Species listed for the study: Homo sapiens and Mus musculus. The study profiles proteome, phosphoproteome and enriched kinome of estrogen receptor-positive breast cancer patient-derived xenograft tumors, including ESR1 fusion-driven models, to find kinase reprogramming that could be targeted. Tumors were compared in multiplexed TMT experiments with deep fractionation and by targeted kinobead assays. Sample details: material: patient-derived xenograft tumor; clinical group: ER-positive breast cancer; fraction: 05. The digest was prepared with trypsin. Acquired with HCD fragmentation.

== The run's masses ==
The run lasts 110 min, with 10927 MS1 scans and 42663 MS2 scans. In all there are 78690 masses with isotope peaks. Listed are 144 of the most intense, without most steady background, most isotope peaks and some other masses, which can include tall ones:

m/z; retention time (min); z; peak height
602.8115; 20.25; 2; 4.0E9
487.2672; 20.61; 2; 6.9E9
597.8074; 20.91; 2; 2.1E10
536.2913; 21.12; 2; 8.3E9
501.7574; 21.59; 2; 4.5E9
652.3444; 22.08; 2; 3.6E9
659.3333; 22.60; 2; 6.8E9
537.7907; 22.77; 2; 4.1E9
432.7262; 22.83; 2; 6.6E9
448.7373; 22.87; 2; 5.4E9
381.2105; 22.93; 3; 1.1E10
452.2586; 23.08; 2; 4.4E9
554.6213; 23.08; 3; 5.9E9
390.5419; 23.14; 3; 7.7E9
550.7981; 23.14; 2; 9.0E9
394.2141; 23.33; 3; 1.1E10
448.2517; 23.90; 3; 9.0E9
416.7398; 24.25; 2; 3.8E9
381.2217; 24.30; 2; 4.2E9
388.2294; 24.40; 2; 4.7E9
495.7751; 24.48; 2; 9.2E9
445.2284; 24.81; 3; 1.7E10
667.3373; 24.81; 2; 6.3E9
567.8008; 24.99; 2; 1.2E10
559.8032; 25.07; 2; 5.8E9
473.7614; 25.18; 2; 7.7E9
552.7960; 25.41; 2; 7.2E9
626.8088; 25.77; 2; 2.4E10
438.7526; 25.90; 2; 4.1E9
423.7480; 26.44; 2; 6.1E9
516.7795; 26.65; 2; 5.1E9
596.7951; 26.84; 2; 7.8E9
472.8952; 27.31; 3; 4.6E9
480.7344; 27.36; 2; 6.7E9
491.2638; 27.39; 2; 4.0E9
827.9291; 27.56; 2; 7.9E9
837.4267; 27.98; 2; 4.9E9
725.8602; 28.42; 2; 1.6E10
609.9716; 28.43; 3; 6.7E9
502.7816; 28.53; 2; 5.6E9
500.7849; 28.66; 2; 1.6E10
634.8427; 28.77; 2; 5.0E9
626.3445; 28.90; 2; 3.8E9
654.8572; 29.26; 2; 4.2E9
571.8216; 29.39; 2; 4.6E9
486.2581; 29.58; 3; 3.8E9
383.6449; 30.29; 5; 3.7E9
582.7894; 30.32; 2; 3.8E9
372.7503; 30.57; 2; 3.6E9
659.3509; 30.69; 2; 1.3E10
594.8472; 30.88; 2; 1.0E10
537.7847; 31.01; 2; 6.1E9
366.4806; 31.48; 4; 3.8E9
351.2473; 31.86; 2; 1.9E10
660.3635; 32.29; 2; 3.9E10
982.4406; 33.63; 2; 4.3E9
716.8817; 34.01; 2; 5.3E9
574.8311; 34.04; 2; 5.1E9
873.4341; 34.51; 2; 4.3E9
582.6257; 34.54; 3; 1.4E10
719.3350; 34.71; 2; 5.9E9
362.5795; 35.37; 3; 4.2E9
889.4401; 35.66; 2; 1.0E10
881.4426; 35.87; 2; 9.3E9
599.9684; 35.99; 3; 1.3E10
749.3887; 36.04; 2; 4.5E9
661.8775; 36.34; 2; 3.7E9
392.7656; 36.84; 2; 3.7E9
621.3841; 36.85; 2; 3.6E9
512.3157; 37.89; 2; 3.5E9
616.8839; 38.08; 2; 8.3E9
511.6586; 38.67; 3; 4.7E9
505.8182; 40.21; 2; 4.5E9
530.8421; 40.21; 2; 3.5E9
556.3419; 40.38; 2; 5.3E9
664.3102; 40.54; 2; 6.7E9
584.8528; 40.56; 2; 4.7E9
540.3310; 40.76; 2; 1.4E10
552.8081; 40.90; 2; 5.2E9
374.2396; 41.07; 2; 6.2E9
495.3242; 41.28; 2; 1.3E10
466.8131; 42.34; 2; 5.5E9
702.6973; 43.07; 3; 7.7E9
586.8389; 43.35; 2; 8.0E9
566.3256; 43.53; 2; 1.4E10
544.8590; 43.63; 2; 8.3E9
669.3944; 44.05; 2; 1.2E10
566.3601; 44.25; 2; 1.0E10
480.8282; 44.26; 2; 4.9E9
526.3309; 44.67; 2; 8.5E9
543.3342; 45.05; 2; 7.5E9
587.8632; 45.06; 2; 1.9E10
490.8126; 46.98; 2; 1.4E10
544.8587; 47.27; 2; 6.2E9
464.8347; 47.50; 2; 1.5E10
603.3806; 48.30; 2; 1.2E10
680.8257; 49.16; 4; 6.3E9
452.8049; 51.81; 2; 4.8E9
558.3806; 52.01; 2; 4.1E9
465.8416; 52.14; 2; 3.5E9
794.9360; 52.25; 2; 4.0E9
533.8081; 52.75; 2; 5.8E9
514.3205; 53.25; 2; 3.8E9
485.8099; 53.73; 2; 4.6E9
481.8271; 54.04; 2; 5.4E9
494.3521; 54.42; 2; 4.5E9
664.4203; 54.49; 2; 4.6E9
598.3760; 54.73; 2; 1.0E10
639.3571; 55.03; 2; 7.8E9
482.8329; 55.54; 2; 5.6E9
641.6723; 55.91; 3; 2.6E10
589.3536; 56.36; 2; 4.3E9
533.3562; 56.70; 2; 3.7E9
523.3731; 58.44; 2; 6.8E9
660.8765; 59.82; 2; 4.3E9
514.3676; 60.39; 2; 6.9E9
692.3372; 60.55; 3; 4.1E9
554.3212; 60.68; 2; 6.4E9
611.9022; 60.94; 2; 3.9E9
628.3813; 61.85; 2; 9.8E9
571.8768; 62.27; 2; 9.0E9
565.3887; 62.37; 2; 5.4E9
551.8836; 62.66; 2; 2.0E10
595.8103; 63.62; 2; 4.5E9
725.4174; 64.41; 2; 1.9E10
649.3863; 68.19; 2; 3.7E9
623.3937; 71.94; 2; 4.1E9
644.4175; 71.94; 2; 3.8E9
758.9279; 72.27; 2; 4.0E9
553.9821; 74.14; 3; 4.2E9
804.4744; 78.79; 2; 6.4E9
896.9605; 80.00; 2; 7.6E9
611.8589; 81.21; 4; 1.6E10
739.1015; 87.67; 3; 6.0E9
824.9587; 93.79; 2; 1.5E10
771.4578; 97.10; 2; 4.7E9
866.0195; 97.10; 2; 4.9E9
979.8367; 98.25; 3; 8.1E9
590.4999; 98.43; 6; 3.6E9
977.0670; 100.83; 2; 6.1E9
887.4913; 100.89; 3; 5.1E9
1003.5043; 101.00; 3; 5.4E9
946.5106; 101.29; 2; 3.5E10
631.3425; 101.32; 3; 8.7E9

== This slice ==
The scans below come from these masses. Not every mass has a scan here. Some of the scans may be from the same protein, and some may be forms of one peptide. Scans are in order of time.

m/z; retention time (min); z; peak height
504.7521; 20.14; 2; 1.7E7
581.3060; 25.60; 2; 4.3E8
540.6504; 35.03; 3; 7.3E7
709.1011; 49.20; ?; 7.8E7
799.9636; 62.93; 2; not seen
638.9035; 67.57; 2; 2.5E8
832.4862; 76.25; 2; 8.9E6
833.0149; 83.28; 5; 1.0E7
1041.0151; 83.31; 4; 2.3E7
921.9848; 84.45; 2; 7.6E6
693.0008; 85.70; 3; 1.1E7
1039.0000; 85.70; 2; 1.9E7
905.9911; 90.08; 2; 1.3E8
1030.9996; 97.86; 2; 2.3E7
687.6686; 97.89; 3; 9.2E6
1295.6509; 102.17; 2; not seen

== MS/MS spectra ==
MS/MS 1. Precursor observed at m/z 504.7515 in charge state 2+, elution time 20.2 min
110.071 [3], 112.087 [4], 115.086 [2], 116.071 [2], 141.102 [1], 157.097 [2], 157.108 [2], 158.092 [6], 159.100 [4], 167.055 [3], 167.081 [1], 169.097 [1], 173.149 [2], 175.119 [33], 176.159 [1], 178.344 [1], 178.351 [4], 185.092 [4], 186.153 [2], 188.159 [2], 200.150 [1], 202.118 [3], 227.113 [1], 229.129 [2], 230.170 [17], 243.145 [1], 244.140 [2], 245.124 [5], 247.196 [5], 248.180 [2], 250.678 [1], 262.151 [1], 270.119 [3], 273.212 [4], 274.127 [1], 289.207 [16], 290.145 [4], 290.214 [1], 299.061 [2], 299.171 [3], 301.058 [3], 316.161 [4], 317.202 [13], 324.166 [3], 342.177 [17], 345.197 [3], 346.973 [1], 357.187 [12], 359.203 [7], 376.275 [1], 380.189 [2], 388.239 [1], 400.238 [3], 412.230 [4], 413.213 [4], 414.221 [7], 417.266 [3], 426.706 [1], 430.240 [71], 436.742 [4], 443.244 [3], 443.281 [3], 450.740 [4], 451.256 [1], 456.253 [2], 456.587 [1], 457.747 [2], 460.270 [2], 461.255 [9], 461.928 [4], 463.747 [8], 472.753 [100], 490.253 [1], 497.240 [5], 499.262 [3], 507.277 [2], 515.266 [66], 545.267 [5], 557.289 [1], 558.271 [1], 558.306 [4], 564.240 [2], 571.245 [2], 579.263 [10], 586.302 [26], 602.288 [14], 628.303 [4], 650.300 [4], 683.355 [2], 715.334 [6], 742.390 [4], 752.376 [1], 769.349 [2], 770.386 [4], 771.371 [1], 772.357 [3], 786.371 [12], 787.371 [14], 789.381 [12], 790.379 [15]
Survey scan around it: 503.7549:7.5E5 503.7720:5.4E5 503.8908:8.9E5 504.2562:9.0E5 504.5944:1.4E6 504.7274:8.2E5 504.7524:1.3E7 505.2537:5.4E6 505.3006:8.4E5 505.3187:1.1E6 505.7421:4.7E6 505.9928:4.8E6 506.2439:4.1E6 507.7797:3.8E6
Peak assignments:
imm. R-NH3 112.087
y1-H2O 157.108
y1-NH3 158.092
y1 175.119
tag ion 230.170
y2-H2O 244.140
y2-NH3 245.124
y2 262.151
a1 289.207
b1 317.202
y3-NH3 342.177
y3 359.203
b2-CH4SO 400.238
y4-H2O 412.230
y4-NH3 413.213
y4 430.240
parent-CH4SO 2+ 472.753
b3-CH4SO 515.266
y5 545.267
b3 579.263
b4-CH4SO 586.302
y6-CH4SO 628.303
b4 650.300
b5-CH4SO 683.355
b6-CH4SO 770.386
Candidates:
- [TMT6plex]-SM[Oxidation]DAPSR [0.99]
Protein: U2 snRNP-associated SURP motif-containing protein (U2SURP, O15042)

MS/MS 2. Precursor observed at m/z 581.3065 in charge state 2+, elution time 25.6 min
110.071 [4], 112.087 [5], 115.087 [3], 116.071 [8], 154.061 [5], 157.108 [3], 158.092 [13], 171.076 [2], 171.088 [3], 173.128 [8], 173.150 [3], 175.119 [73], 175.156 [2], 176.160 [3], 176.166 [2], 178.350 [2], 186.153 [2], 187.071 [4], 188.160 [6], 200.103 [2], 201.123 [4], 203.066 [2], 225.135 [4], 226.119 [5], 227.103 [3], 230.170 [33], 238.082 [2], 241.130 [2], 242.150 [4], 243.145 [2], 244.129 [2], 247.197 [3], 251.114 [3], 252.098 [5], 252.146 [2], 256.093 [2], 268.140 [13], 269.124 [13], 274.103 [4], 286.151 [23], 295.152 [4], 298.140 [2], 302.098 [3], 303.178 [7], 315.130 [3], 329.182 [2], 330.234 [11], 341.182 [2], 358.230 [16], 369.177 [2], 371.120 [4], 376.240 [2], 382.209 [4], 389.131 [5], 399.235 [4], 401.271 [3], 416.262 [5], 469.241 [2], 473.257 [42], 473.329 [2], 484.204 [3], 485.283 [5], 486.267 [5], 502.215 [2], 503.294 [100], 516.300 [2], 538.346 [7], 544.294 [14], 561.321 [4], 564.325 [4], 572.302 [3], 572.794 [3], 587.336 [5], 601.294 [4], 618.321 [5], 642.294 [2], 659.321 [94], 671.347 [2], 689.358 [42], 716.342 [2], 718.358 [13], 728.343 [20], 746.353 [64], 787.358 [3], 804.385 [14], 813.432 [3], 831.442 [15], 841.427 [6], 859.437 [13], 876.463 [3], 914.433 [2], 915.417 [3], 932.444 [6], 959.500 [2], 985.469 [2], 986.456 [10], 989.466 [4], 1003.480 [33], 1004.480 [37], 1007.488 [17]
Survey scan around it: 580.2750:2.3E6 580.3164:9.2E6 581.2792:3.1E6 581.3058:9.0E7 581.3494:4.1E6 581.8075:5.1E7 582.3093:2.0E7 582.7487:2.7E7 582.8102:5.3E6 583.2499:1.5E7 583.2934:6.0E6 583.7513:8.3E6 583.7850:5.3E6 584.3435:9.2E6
Peak assignments:
imm. R-NH3 112.087
y1-H2O 157.108
y1-NH3 158.092
int(SL-CO) 173.128
y1 175.119
int(DA) 187.071
int(SL) 201.123
int(DS) 203.066
tag ion 230.170
int(LQ) 242.150
y4-H2O 2+ 243.145
int(ADS-H2O) 256.093
int(ADS) 274.103
y2-NH3 286.151
int(DAD) 302.098
y2 303.178
int(SLQ) 329.182
a1 330.234
b1 358.230
int(DADS) 389.131
y3-NH3 399.235
y3 416.262
b2 473.257
y4-H2O 485.283
y4-NH3 486.267
y4 503.294
a3 516.300
b3 544.294
parent-H2O 2+ 572.302
parent-NH3 2+ 572.794
y5-NH3 601.294
y5 618.321
b4-NH3 642.294
b4 659.321
y6-H2O 671.347
y6 689.358
a5 718.358
b5-H2O 728.343
b5 746.353
y7-NH3 787.358
y7 804.385
a6 831.442
b6-H2O 841.427
b6 859.437
Candidates:
- [TMT6plex]-QDADSLQR [0.99]
Protein: Farnesyl pyrophosphate synthase (FDPS, P14324)

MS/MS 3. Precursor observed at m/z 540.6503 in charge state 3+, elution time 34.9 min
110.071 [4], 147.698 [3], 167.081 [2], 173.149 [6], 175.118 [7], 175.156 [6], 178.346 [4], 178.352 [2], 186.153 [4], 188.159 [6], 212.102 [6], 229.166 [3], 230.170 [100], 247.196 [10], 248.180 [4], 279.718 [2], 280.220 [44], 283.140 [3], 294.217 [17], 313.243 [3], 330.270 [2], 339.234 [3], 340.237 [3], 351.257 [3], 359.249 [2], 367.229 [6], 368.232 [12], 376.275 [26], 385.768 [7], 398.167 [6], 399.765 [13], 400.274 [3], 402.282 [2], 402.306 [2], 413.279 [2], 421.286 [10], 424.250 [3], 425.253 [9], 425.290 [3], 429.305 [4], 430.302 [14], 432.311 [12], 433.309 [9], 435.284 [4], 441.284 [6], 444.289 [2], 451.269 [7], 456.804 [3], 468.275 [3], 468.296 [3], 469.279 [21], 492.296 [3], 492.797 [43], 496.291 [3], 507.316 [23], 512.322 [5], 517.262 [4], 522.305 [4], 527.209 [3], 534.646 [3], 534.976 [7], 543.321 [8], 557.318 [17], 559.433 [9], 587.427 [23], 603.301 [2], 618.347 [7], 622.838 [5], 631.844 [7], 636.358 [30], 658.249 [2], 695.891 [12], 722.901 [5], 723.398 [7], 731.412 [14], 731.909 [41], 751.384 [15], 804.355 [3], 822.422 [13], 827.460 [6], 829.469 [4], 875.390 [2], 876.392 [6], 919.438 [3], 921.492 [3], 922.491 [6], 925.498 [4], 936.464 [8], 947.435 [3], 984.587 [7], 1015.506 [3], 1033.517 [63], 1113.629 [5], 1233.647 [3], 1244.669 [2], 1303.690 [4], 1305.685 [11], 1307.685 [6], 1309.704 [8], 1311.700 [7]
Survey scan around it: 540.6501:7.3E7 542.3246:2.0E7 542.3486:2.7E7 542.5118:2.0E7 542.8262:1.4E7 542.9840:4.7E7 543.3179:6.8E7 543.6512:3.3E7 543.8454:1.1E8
Peak assignments:
tag ion 230.170
int(PNA) 283.140
b1 2+ 294.217
y1-NH3 359.249
y1 376.275
int(PNAD) 398.167
b3 2+ 399.765
b4 2+ 435.284
b5 2+ 492.797
y2 507.316
y7 2+ 517.262
int(PNADE) 527.209
parent-H2O 3+ 534.646
parent-NH3 3+ 534.976
b6 2+ 557.318
a1 559.433
b1 587.427
y3-H2O 618.347
b7 2+ 622.838
y3 636.358
int(PNADEM) 658.249
y4 751.384
y5 822.422
y6-NH3 919.438
y6 936.464
b5 984.587
y7-H2O 1015.506
y7 1033.517
b6 1113.629
b7 1244.669
Candidates:
- [TMT6plex]-K[TMT6plex]PNADEMK[TMT6plex] [0.99]
Protein: Helicase-like transcription factor (HLTF, Q14527)

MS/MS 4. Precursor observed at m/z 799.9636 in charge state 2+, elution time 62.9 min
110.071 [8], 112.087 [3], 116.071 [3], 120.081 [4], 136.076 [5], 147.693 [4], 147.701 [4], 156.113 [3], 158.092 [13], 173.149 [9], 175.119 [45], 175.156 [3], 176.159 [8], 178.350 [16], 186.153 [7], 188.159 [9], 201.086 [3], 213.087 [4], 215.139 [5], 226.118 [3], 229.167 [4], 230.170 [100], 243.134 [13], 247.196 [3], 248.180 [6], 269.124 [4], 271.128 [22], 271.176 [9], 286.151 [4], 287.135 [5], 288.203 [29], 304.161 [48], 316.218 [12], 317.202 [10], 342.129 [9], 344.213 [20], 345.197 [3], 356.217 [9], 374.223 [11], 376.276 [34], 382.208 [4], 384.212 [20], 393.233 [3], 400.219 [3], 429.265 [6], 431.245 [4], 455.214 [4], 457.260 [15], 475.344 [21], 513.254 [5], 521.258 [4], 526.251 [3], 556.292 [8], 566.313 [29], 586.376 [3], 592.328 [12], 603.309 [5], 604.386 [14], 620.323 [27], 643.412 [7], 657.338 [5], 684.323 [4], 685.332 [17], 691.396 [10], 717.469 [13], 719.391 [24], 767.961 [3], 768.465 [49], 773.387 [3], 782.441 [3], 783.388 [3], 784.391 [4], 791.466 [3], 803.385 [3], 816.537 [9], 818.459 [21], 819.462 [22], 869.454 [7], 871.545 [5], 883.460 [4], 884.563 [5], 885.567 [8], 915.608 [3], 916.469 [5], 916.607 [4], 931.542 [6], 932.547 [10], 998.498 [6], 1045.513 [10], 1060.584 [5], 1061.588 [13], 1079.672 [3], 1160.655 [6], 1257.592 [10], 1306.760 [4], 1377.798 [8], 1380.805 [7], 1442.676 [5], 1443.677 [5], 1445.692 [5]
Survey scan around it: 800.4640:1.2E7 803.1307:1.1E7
Peak assignments:
imm. Y 136.076
tag ion 230.170
b1 317.202
b2 374.223
y1 376.276
b3-CH4SO 457.260
y2 475.344
b3 521.258
y3-H2O 586.376
y3 604.386
b4-CH4SO 620.323
b4 684.323
y4 717.469
b5-CH4SO 719.391
parent-CH4SO 2+ 767.961
b5 783.388
y5 816.537
b6-CH4SO 818.459
b6-CH4SO M+1 819.462
y6 915.608
y6 M+1 916.607
b7-CH4SO 931.542
b8-CH4SO 1060.584
Candidates:
- [TMT6plex]-SGM[Oxidation]YVVIEVK[TMT6plex] [0.90]
Protein: Gamma-glutamylcyclotransferase (GGCT, O75223)
Likely co-fragmented peptide: [TMT6plex]-NPDELAEALDER (2+, m/z 800.90): y1 175.119, y2 304.161, b3 556.292, y5 603.309, b4 685.332, y7 803.385, b6 869.454, y8 916.469, b7 998.498, y9 1045.513, y11 1257.592

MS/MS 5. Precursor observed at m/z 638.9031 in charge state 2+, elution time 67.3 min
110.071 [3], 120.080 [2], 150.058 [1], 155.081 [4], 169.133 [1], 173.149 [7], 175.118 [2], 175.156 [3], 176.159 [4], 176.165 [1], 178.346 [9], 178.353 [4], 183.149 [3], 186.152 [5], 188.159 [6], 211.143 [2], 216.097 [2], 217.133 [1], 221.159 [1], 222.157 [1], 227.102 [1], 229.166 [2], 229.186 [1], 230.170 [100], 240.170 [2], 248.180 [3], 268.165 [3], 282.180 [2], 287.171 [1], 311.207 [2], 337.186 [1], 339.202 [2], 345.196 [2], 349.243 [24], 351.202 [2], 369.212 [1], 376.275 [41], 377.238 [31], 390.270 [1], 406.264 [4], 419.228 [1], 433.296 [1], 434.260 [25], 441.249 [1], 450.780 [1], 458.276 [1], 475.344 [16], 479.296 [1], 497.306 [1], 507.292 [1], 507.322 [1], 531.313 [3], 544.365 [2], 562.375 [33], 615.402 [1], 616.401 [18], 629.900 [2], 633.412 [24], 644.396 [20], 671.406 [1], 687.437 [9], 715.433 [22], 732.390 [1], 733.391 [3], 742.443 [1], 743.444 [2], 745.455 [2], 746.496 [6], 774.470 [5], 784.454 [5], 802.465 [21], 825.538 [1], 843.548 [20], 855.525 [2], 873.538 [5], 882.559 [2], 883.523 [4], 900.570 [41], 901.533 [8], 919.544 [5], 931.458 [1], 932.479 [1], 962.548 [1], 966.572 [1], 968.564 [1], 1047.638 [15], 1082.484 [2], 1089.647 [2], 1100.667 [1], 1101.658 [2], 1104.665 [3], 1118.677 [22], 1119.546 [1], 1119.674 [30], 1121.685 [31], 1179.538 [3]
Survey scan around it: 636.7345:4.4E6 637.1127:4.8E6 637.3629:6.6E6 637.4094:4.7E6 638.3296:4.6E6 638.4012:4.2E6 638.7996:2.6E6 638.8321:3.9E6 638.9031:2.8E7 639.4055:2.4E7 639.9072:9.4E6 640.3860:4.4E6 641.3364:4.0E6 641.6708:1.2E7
Peak assignments:
imm. F 120.080
int(GP) 155.081
int(PL-CO) 183.149
int(PL) 211.143
tag ion 230.170
int(GPL) 268.165
int(PLA) 282.180
int(GPLA) 339.202
a1 349.243
int(PLAS) 369.212
y1 376.275
b1 377.238
a2 406.264
b2 434.260
y2 475.344
b3 531.313
y3-H2O 544.365
y3 562.375
y4-H2O 615.402
a4 616.401
parent-H2O 2+ 629.900
y4 633.412
b4 644.396
a5 687.437
b5 715.433
y5 746.496
a6 774.470
b6-H2O 784.454
b6 802.465
y6-H2O 825.538
y6 843.548
a7 873.538
y7-H2O 882.559
b7-H2O 883.523
y7 900.570
b7 901.533
Candidates:
- [TMT6plex]-FGPLASVK[TMT6plex] [0.99]
Protein: U2 snRNP-associated SURP motif-containing protein (U2SURP, O15042)

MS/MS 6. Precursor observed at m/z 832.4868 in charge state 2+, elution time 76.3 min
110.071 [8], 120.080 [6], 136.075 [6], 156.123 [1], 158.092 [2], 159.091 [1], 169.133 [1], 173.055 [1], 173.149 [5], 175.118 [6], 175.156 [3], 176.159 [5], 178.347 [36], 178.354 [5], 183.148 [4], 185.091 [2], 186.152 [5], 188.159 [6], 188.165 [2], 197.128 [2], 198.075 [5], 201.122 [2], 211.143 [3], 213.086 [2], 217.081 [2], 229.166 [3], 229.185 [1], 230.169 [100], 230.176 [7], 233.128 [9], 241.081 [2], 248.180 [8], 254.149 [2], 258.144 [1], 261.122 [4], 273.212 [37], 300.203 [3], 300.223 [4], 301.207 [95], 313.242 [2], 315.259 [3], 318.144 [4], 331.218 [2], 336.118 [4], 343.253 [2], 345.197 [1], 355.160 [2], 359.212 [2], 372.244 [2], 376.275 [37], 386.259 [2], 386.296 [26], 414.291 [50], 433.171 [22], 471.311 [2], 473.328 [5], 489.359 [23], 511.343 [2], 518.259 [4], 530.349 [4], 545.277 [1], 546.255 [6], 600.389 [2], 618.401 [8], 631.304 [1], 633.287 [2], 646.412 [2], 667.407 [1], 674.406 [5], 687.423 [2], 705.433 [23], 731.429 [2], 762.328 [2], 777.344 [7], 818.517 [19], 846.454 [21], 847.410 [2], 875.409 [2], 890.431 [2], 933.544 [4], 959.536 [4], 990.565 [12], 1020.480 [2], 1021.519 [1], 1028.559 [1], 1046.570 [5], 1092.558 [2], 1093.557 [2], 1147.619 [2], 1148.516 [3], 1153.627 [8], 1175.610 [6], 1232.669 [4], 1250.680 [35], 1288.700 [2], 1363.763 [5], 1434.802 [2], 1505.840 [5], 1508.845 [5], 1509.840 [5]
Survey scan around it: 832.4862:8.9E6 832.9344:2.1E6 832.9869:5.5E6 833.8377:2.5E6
Peak assignments:
imm. Y 136.075
int(GD) 173.055
int(LP-CO) 183.148
int(IS) 201.122
int(LP) 211.143
int(SE) 217.081
tag ion 230.169
int(PY-CO) 233.128
int(PY) 261.122
a1 273.212
b1 301.207
int(PYG) 318.144
int(YGD) 336.118
y1 376.275
a2 386.296
b2 414.291
int(PYGD) 433.171
y2 489.359
b3 511.343
int(PYGDI) 546.255
y3-H2O 600.389
y3 618.401
int(PYGDIS) 633.287
a4 646.412
b4 674.406
y4-H2O 687.423
y4 705.433
b5 731.429
y5 818.517
b6 846.454
y6 933.544
b7 959.536
y7 990.565
b8-H2O 1028.559
b8 1046.570
a9 1147.619
y8 1153.627
b9 1175.610
y9-H2O 1232.669
y9 1250.680
b10 1288.700
y10 1363.763
Candidates:
- [TMT6plex]-ALPYGDISELK[TMT6plex] [0.99]
Protein: N-acetylgalactosaminyltransferase 7 (GALNT7, Q86SF2)
Likely co-fragmented peptide: [TMT6plex]-DTSEDIEELVEPVAAHGPK[TMT6plex] (3+, m/z 832.10): y2 473.328, y3 530.349, y4 667.407, b5 777.344, b6 890.431, b8 1148.516

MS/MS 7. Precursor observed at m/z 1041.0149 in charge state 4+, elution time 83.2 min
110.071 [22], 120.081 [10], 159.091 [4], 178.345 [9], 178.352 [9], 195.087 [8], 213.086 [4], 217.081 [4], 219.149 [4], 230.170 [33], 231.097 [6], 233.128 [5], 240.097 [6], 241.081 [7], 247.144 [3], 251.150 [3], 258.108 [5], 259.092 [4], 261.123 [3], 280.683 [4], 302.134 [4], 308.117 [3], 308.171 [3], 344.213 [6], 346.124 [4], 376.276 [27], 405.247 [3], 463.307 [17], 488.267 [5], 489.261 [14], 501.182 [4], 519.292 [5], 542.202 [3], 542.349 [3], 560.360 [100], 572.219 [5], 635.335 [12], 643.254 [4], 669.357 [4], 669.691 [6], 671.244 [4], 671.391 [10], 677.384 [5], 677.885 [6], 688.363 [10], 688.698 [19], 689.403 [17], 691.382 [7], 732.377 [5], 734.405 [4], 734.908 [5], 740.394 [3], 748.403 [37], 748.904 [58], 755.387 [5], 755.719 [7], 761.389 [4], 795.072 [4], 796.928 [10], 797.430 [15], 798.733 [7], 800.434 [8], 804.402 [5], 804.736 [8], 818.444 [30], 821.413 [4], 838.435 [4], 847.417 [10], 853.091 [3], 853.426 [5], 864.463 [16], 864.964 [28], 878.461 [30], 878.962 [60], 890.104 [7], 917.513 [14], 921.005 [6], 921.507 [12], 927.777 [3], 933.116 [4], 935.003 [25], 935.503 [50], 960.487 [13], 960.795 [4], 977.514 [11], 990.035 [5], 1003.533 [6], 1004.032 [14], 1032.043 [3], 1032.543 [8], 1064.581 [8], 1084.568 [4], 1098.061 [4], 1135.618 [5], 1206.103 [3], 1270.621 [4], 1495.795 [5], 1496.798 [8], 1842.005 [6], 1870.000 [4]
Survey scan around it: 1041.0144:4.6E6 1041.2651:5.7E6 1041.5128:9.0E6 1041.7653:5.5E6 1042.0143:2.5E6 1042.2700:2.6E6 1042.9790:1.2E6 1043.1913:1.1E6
Peak assignments:
imm. H 110.071
imm. F 120.081
imm. W 159.091
int(HG) 195.087
int(ET-H2O) 213.086
int(SE) 217.081
int(FV-CO) 219.149
tag ion 230.170
int(ET) 231.097
int(PY-CO) 233.128
int(EQ-H2O) 240.097
int(EE-H2O) 241.081
int(FV) 247.144
int(LH) 251.150
int(EQ) 258.108
int(EE) 259.092
int(PY) 261.123
y3 2+ 280.683
int(TEA) 302.134
int(LHG) 308.171
b1 344.213
int(SEE) 346.124
y1 376.276
int(PPPL) 405.247
y2 463.307
b3 488.267
b6 2+ 489.261
int(PPPLN) 519.292
y3-H2O 542.349
y3 560.360
b4 635.335
b15 3+ 669.357
b15 3+ M+1 669.691
y4-H2O 671.391
b16 3+ 688.363
b16 3+ M+1 688.698
y4 689.403
b10 2+ 691.382
b11 2+ 748.403
b11 2+ M+1 748.904
b12 2+ 796.928
b12 2+ M+1 797.430
y5-H2O 800.434
y5 818.444
b5 821.413
b13 2+ 878.461
b13 2+ M+1 878.962
y6 917.513
b14 2+ 935.003
b14 2+ M+1 935.503
b6-NH3 960.487
b6 977.514
b15 2+ 1003.533
b15 2+ M+1 1004.032
b16 2+ 1032.043
y7 1064.581
y8 1135.618
b11 1495.795
b11 M+1 1496.798
Candidates:
- [TMT6plex]-NGSFWRPPPLNPYLHGMSEEQETEAFVEEPSK[TMT6plex] [0.99]
Protein: U2 snRNP-associated SURP motif-containing protein (U2SURP, O15042)

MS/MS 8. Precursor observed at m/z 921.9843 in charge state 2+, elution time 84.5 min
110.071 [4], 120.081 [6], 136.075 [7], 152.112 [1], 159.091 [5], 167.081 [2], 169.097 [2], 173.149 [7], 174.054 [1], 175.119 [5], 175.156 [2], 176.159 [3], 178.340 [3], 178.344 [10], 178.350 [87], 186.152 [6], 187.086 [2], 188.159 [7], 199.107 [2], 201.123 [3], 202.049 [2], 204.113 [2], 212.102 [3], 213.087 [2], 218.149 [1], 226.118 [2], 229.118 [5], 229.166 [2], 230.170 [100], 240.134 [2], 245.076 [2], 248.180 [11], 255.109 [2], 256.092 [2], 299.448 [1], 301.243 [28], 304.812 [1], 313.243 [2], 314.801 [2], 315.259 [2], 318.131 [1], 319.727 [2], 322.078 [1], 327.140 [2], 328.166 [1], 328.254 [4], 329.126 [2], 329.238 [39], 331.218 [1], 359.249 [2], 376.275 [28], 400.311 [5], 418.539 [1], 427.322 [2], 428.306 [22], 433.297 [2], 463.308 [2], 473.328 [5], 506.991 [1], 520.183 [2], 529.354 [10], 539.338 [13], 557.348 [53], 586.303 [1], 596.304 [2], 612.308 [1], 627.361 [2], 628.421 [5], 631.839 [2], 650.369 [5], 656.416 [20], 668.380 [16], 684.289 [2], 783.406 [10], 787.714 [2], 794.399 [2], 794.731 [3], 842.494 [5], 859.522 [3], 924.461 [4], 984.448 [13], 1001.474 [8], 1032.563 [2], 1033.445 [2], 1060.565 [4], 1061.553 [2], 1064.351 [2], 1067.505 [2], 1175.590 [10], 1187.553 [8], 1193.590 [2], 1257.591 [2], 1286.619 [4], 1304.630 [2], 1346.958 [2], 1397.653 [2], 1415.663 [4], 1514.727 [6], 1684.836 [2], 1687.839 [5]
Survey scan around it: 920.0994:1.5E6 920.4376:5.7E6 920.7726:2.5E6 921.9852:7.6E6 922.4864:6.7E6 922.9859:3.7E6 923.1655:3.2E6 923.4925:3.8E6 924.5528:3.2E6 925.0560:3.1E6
Peak assignments:
imm. Y 136.075
imm. W 159.091
int(VE-CO) 201.123
int(VE) 229.118
tag ion 230.170
int(DE) 245.076
a1 301.243
b1 329.238
y1-NH3 359.249
y1 376.275
a2 400.311
b2 428.306
int(WW[Dioxidation]D) 520.183
a3 529.354
y2 539.338
b3 557.348
a4 628.421
y3-H2O 650.369
b4 656.416
y3 668.380
y4 783.406
b5 842.494
y5-NH3 984.448
y5 1001.474
a6 1032.563
b6 1060.565
b7 1175.590
y6 1187.553
y7 1286.619
b8 1304.630
y8-H2O 1397.653
y8 1415.663
y9 1514.727
Candidates:
- [TMT6plex]-VVEVWW[Dioxidation]DEYK[TMT6plex] [0.90]
Protein: N-acetylgalactosaminyltransferase 7 (GALNT7, Q86SF2)

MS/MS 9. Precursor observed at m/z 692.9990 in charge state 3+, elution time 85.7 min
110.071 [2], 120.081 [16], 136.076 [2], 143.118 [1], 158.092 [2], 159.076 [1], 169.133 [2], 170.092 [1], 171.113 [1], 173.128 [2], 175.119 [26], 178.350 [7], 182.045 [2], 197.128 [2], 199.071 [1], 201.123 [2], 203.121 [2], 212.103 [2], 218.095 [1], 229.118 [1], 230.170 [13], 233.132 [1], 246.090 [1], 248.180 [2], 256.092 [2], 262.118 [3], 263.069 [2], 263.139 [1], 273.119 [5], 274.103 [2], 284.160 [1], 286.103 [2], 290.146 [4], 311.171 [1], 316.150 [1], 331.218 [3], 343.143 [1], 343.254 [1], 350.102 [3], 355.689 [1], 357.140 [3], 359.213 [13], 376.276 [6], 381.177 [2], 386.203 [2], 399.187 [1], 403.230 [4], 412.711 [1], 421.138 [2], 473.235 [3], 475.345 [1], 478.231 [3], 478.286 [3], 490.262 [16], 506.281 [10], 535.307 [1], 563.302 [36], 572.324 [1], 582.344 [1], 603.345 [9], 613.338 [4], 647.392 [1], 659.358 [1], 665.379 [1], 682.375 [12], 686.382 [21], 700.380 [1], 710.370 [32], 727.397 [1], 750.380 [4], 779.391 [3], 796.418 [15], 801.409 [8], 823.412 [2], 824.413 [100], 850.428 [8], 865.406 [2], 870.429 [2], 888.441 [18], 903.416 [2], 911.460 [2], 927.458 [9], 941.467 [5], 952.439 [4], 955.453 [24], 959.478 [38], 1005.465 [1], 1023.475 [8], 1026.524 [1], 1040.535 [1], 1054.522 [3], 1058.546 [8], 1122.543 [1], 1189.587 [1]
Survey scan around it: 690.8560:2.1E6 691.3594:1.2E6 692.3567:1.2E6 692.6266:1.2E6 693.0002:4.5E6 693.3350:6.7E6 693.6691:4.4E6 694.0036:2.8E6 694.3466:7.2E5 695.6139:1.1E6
Peak assignments:
imm. F 120.081
int(VA-CO) 143.118
y1-NH3 158.092
int(AS) 159.076
int(VA) 171.113
int(IS-CO) 173.128
y1 175.119
int(IS) 201.123
int(NM-CO) 218.095
int(LD) 229.118
tag ion 230.170
int(NM) 246.090
int(ASD-H2O) 256.092
int(FN) 262.118
int(DM[Oxidation]) 263.069
y2-NH3 273.119
int(ASD) 274.103
y2 290.146
int(SLD) 316.150
a1 331.218
int(SDM[Oxidation]) 350.102
b1 359.213
y3-NH3 386.203
y3 403.230
int(ASDM[Oxidation]) 421.138
y4-NH3 473.235
a2 478.286
y4 490.262
b2 506.281
a3 535.307
b3 563.302
y5 603.345
a4 682.375
y6-CH4SO 686.382
b4 710.370
y6 750.380
a5 796.418
y7-CH4SO 801.409
b5 824.413
y7 865.406
y8-CH4SO 888.441
a6 927.458
y8 952.439
b6 955.453
y9-CH4SO 959.478
y9-H2O 1005.465
y9 1023.475
a7 1026.524
b7 1054.522
y10-CH4SO 1058.546
y10 1122.543
y11-CH4SO 1189.587
Candidates:
- [TMT6plex]-EFGFNMVASDM[Oxidation]ISLDR [0.99]
Protein: N-acetylgalactosaminyltransferase 7 (GALNT7, Q86SF2)

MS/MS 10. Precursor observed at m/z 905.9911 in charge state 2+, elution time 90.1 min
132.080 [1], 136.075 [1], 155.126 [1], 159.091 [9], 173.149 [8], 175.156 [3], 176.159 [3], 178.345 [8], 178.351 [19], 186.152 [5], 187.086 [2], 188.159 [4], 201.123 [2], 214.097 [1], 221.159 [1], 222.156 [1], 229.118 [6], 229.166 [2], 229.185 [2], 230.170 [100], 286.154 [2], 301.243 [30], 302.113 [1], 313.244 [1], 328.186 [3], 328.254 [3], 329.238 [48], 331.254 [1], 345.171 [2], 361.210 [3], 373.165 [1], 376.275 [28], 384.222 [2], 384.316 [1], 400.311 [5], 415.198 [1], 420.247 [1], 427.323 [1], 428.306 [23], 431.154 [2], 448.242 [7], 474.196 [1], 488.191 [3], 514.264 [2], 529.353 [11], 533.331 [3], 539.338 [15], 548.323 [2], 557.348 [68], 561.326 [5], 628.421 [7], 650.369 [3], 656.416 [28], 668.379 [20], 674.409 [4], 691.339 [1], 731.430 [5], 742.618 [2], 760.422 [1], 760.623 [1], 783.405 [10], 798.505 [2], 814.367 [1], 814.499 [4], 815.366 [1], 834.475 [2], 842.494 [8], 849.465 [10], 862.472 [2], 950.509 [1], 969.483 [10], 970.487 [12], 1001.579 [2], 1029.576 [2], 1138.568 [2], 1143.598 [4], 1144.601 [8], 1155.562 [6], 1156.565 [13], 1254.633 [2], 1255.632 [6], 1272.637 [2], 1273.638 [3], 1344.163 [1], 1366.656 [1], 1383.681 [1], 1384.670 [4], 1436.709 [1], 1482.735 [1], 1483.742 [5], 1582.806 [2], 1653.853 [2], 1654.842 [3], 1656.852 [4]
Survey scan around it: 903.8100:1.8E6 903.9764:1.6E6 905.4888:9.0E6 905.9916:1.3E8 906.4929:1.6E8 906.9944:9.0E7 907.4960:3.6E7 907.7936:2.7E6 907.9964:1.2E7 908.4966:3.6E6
Compared with scan 8, this peptide measures about 31.99 Da lighter. Recurring here: that scan's b2, b3, b4, b5, y1, y2, y3 and y4. Moved by the same mass: scan 8's b7 to 1143.598, b8 to 1272.637, y5 to 969.483, y6 to 1155.562, y7 to 1254.633.
Peak assignments:
imm. Y 136.075
imm. W 159.091
int(VE-CO) 201.123
int(VE) 229.118
tag ion 230.170
int(VW) 286.154
a1 301.243
int(WD) 302.113
int(VEV) 328.186
b1 329.238
int(WW-CO) 345.171
int(WW) 373.165
y1 376.275
a2 400.311
int(EVW) 415.198
b2 428.306
int(WDE) 431.154
int(WWD) 488.191
int(VEVW) 514.264
a3 529.353
y2 539.338
b3 557.348
a4 628.421
y3-H2O 650.369
b4 656.416
y3 668.379
y4 783.405
a5 814.499
b5 842.494
y5 969.483
y5 M+1 970.487
b7 1143.598
y6 1155.562
y7 1254.633
b8 1272.637
y8-NH3 1366.656
y8 1383.681
y9 1482.735
Candidates:
- [TMT6plex]-VVEVWWDEYK[TMT6plex] [0.99]
Protein: N-acetylgalactosaminyltransferase 7 (GALNT7, Q86SF2)

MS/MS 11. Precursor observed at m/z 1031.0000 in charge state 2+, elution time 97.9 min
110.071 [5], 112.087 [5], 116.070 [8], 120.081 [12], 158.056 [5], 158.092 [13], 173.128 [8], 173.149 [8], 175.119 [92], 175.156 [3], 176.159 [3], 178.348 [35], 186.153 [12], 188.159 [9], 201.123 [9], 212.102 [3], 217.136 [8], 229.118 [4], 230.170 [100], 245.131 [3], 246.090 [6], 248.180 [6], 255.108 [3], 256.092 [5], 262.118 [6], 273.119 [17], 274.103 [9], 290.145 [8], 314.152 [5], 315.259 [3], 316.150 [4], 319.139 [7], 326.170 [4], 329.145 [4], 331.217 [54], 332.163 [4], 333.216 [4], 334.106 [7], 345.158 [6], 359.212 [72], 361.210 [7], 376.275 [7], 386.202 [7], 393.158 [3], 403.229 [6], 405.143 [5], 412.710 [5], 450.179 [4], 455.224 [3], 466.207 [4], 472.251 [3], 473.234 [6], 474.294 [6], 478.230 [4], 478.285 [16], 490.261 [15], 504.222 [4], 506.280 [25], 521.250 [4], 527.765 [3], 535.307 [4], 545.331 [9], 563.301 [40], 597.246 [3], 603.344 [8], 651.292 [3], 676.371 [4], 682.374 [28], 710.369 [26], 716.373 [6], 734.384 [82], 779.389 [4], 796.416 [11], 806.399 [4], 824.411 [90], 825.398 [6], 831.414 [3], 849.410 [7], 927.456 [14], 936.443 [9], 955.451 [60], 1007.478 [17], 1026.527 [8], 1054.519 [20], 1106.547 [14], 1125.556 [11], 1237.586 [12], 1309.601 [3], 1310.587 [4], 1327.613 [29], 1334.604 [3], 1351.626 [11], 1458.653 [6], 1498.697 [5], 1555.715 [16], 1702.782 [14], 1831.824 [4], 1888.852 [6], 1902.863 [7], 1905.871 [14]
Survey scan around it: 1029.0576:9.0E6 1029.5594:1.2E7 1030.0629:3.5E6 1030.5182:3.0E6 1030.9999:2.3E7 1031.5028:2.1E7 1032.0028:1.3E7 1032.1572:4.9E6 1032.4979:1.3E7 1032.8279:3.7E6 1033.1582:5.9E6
Compared with scan 9, the neutral mass is about 15.99 Da lighter. The peaks in common include that scan's b5, b6, b7, y1, y2, y3, y4 and y5. Moved by the same mass: scan 9's y6 to 734.384, y7 to 849.410, y8 to 936.443, y9 to 1007.478, y10 to 1106.547.
Peak assignments:
imm. R-NH3 112.087
imm. F 120.081
y1-NH3 158.092
int(IS-CO) 173.128
y1 175.119
int(IS) 201.123
int(MI-CO) 217.136
int(LD) 229.118
tag ion 230.170
int(MI) 245.131
int(NM) 246.090
int(ASD-H2O) 256.092
int(FN) 262.118
y2-NH3 273.119
int(ASD) 274.103
y2 290.145
int(MIS-H2O) 314.152
int(SLD) 316.150
int(GFN) 319.139
a1 331.217
int(MIS) 332.163
int(SDM) 334.106
int(NMV) 345.158
b1 359.212
y3-NH3 386.202
int(FNM) 393.158
y3 403.229
int(ASDM) 405.143
int(GFNM) 450.179
int(FGFN) 466.207
y4-H2O 472.251
y4-NH3 473.234
a2 478.285
y4 490.261
b2 506.280
a3 535.307
b3 563.301
y5 603.344
a4 682.374
b4 710.369
y6-H2O 716.373
y6 734.384
a5 796.416
b5-H2O 806.399
b5 824.411
y7 849.410
a6 927.456
y8 936.443
b6 955.451
y9 1007.478
a7 1026.527
b7 1054.519
y10 1106.547
b8 1125.556
y11 1237.586
b10-H2O 1309.601
b10-NH3 1310.587
b10 1327.613
y12-NH3 1334.604
y12 1351.626
b11 1458.653
y13 1498.697
y14 1555.715
y15 1702.782
Candidates:
- [TMT6plex]-EFGFNMVASDMISLDR [0.99]
Protein: N-acetylgalactosaminyltransferase 7 (GALNT7, Q86SF2)

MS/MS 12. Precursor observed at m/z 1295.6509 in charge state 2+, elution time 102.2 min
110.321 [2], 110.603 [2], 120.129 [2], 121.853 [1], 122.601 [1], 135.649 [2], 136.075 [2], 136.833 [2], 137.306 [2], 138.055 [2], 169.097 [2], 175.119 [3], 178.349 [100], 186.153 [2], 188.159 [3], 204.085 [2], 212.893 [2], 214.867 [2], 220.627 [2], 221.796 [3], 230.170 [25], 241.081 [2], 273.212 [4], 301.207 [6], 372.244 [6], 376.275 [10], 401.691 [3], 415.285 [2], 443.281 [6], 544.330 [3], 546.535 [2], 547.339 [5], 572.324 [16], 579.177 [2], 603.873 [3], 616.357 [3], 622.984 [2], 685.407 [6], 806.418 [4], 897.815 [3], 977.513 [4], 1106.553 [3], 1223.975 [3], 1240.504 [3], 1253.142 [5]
Peak assignments:
imm. Y 136.075
tag ion 230.170
a1 273.212
b1 301.207
b2 372.244
y1 376.275
a3 415.285
b3 443.281
a4 544.330
y3 547.339
b4 572.324
b5 685.407
y6 806.418
b7 977.513
b8 1106.553
Candidates:
- [TMT6plex]-AAAEIYEEFLAAFEGSDGNK[TMT6plex] [0.99]
Protein: U2 snRNP-associated SURP motif-containing protein (U2SURP, O15042)

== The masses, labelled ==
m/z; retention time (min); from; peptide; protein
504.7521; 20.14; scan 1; [TMT6plex]-SM[Oxidation]DAPSR; U2SURP
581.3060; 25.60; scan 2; [TMT6plex]-QDADSLQR; FDPS
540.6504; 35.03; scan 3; [TMT6plex]-K[TMT6plex]PNADEMK[TMT6plex]; HLTF
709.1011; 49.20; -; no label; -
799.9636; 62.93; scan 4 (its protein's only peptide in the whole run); [TMT6plex]-SGM[Oxidation]YVVIEVK[TMT6plex]; GGCT (rests on one peptide)
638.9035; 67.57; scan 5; [TMT6plex]-FGPLASVK[TMT6plex]; U2SURP
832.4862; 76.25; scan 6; [TMT6plex]-ALPYGDISELK[TMT6plex]; GALNT7
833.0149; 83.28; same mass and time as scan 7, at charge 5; [TMT6plex]-NGSFWRPPPLNPYLHGMSEEQETEAFVEEPSK[TMT6plex]; U2SURP
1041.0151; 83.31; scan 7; [TMT6plex]-NGSFWRPPPLNPYLHGMSEEQETEAFVEEPSK[TMT6plex]; U2SURP
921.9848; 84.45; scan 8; [TMT6plex]-VVEVWW[Dioxidation]DEYK[TMT6plex]; GALNT7
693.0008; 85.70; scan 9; [TMT6plex]-EFGFNMVASDM[Oxidation]ISLDR; GALNT7
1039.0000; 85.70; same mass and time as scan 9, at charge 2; [TMT6plex]-EFGFNMVASDM[Oxidation]ISLDR; GALNT7
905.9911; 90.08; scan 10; [TMT6plex]-VVEVWWDEYK[TMT6plex]; GALNT7
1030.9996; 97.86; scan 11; [TMT6plex]-EFGFNMVASDMISLDR; GALNT7
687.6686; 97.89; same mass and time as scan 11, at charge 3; [TMT6plex]-EFGFNMVASDMISLDR; GALNT7
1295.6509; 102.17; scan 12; [TMT6plex]-AAAEIYEEFLAAFEGSDGNK[TMT6plex]; U2SURP

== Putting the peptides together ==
- Scans 1, 5, 7 and 12: 4 peptides of U2 snRNP-associated SURP motif-containing protein (U2SURP, O15042). These scans cover residues 112-131, 244-250, 297-304 and 499-530 of its 1029 residues.
- Scans 6, 8, 9, 10 and 11: 3 peptides of N-acetylgalactosaminyltransferase 7 (GALNT7, Q86SF2). These scans cover residues 172-187, 468-477 and 489-499 of its 657 residues.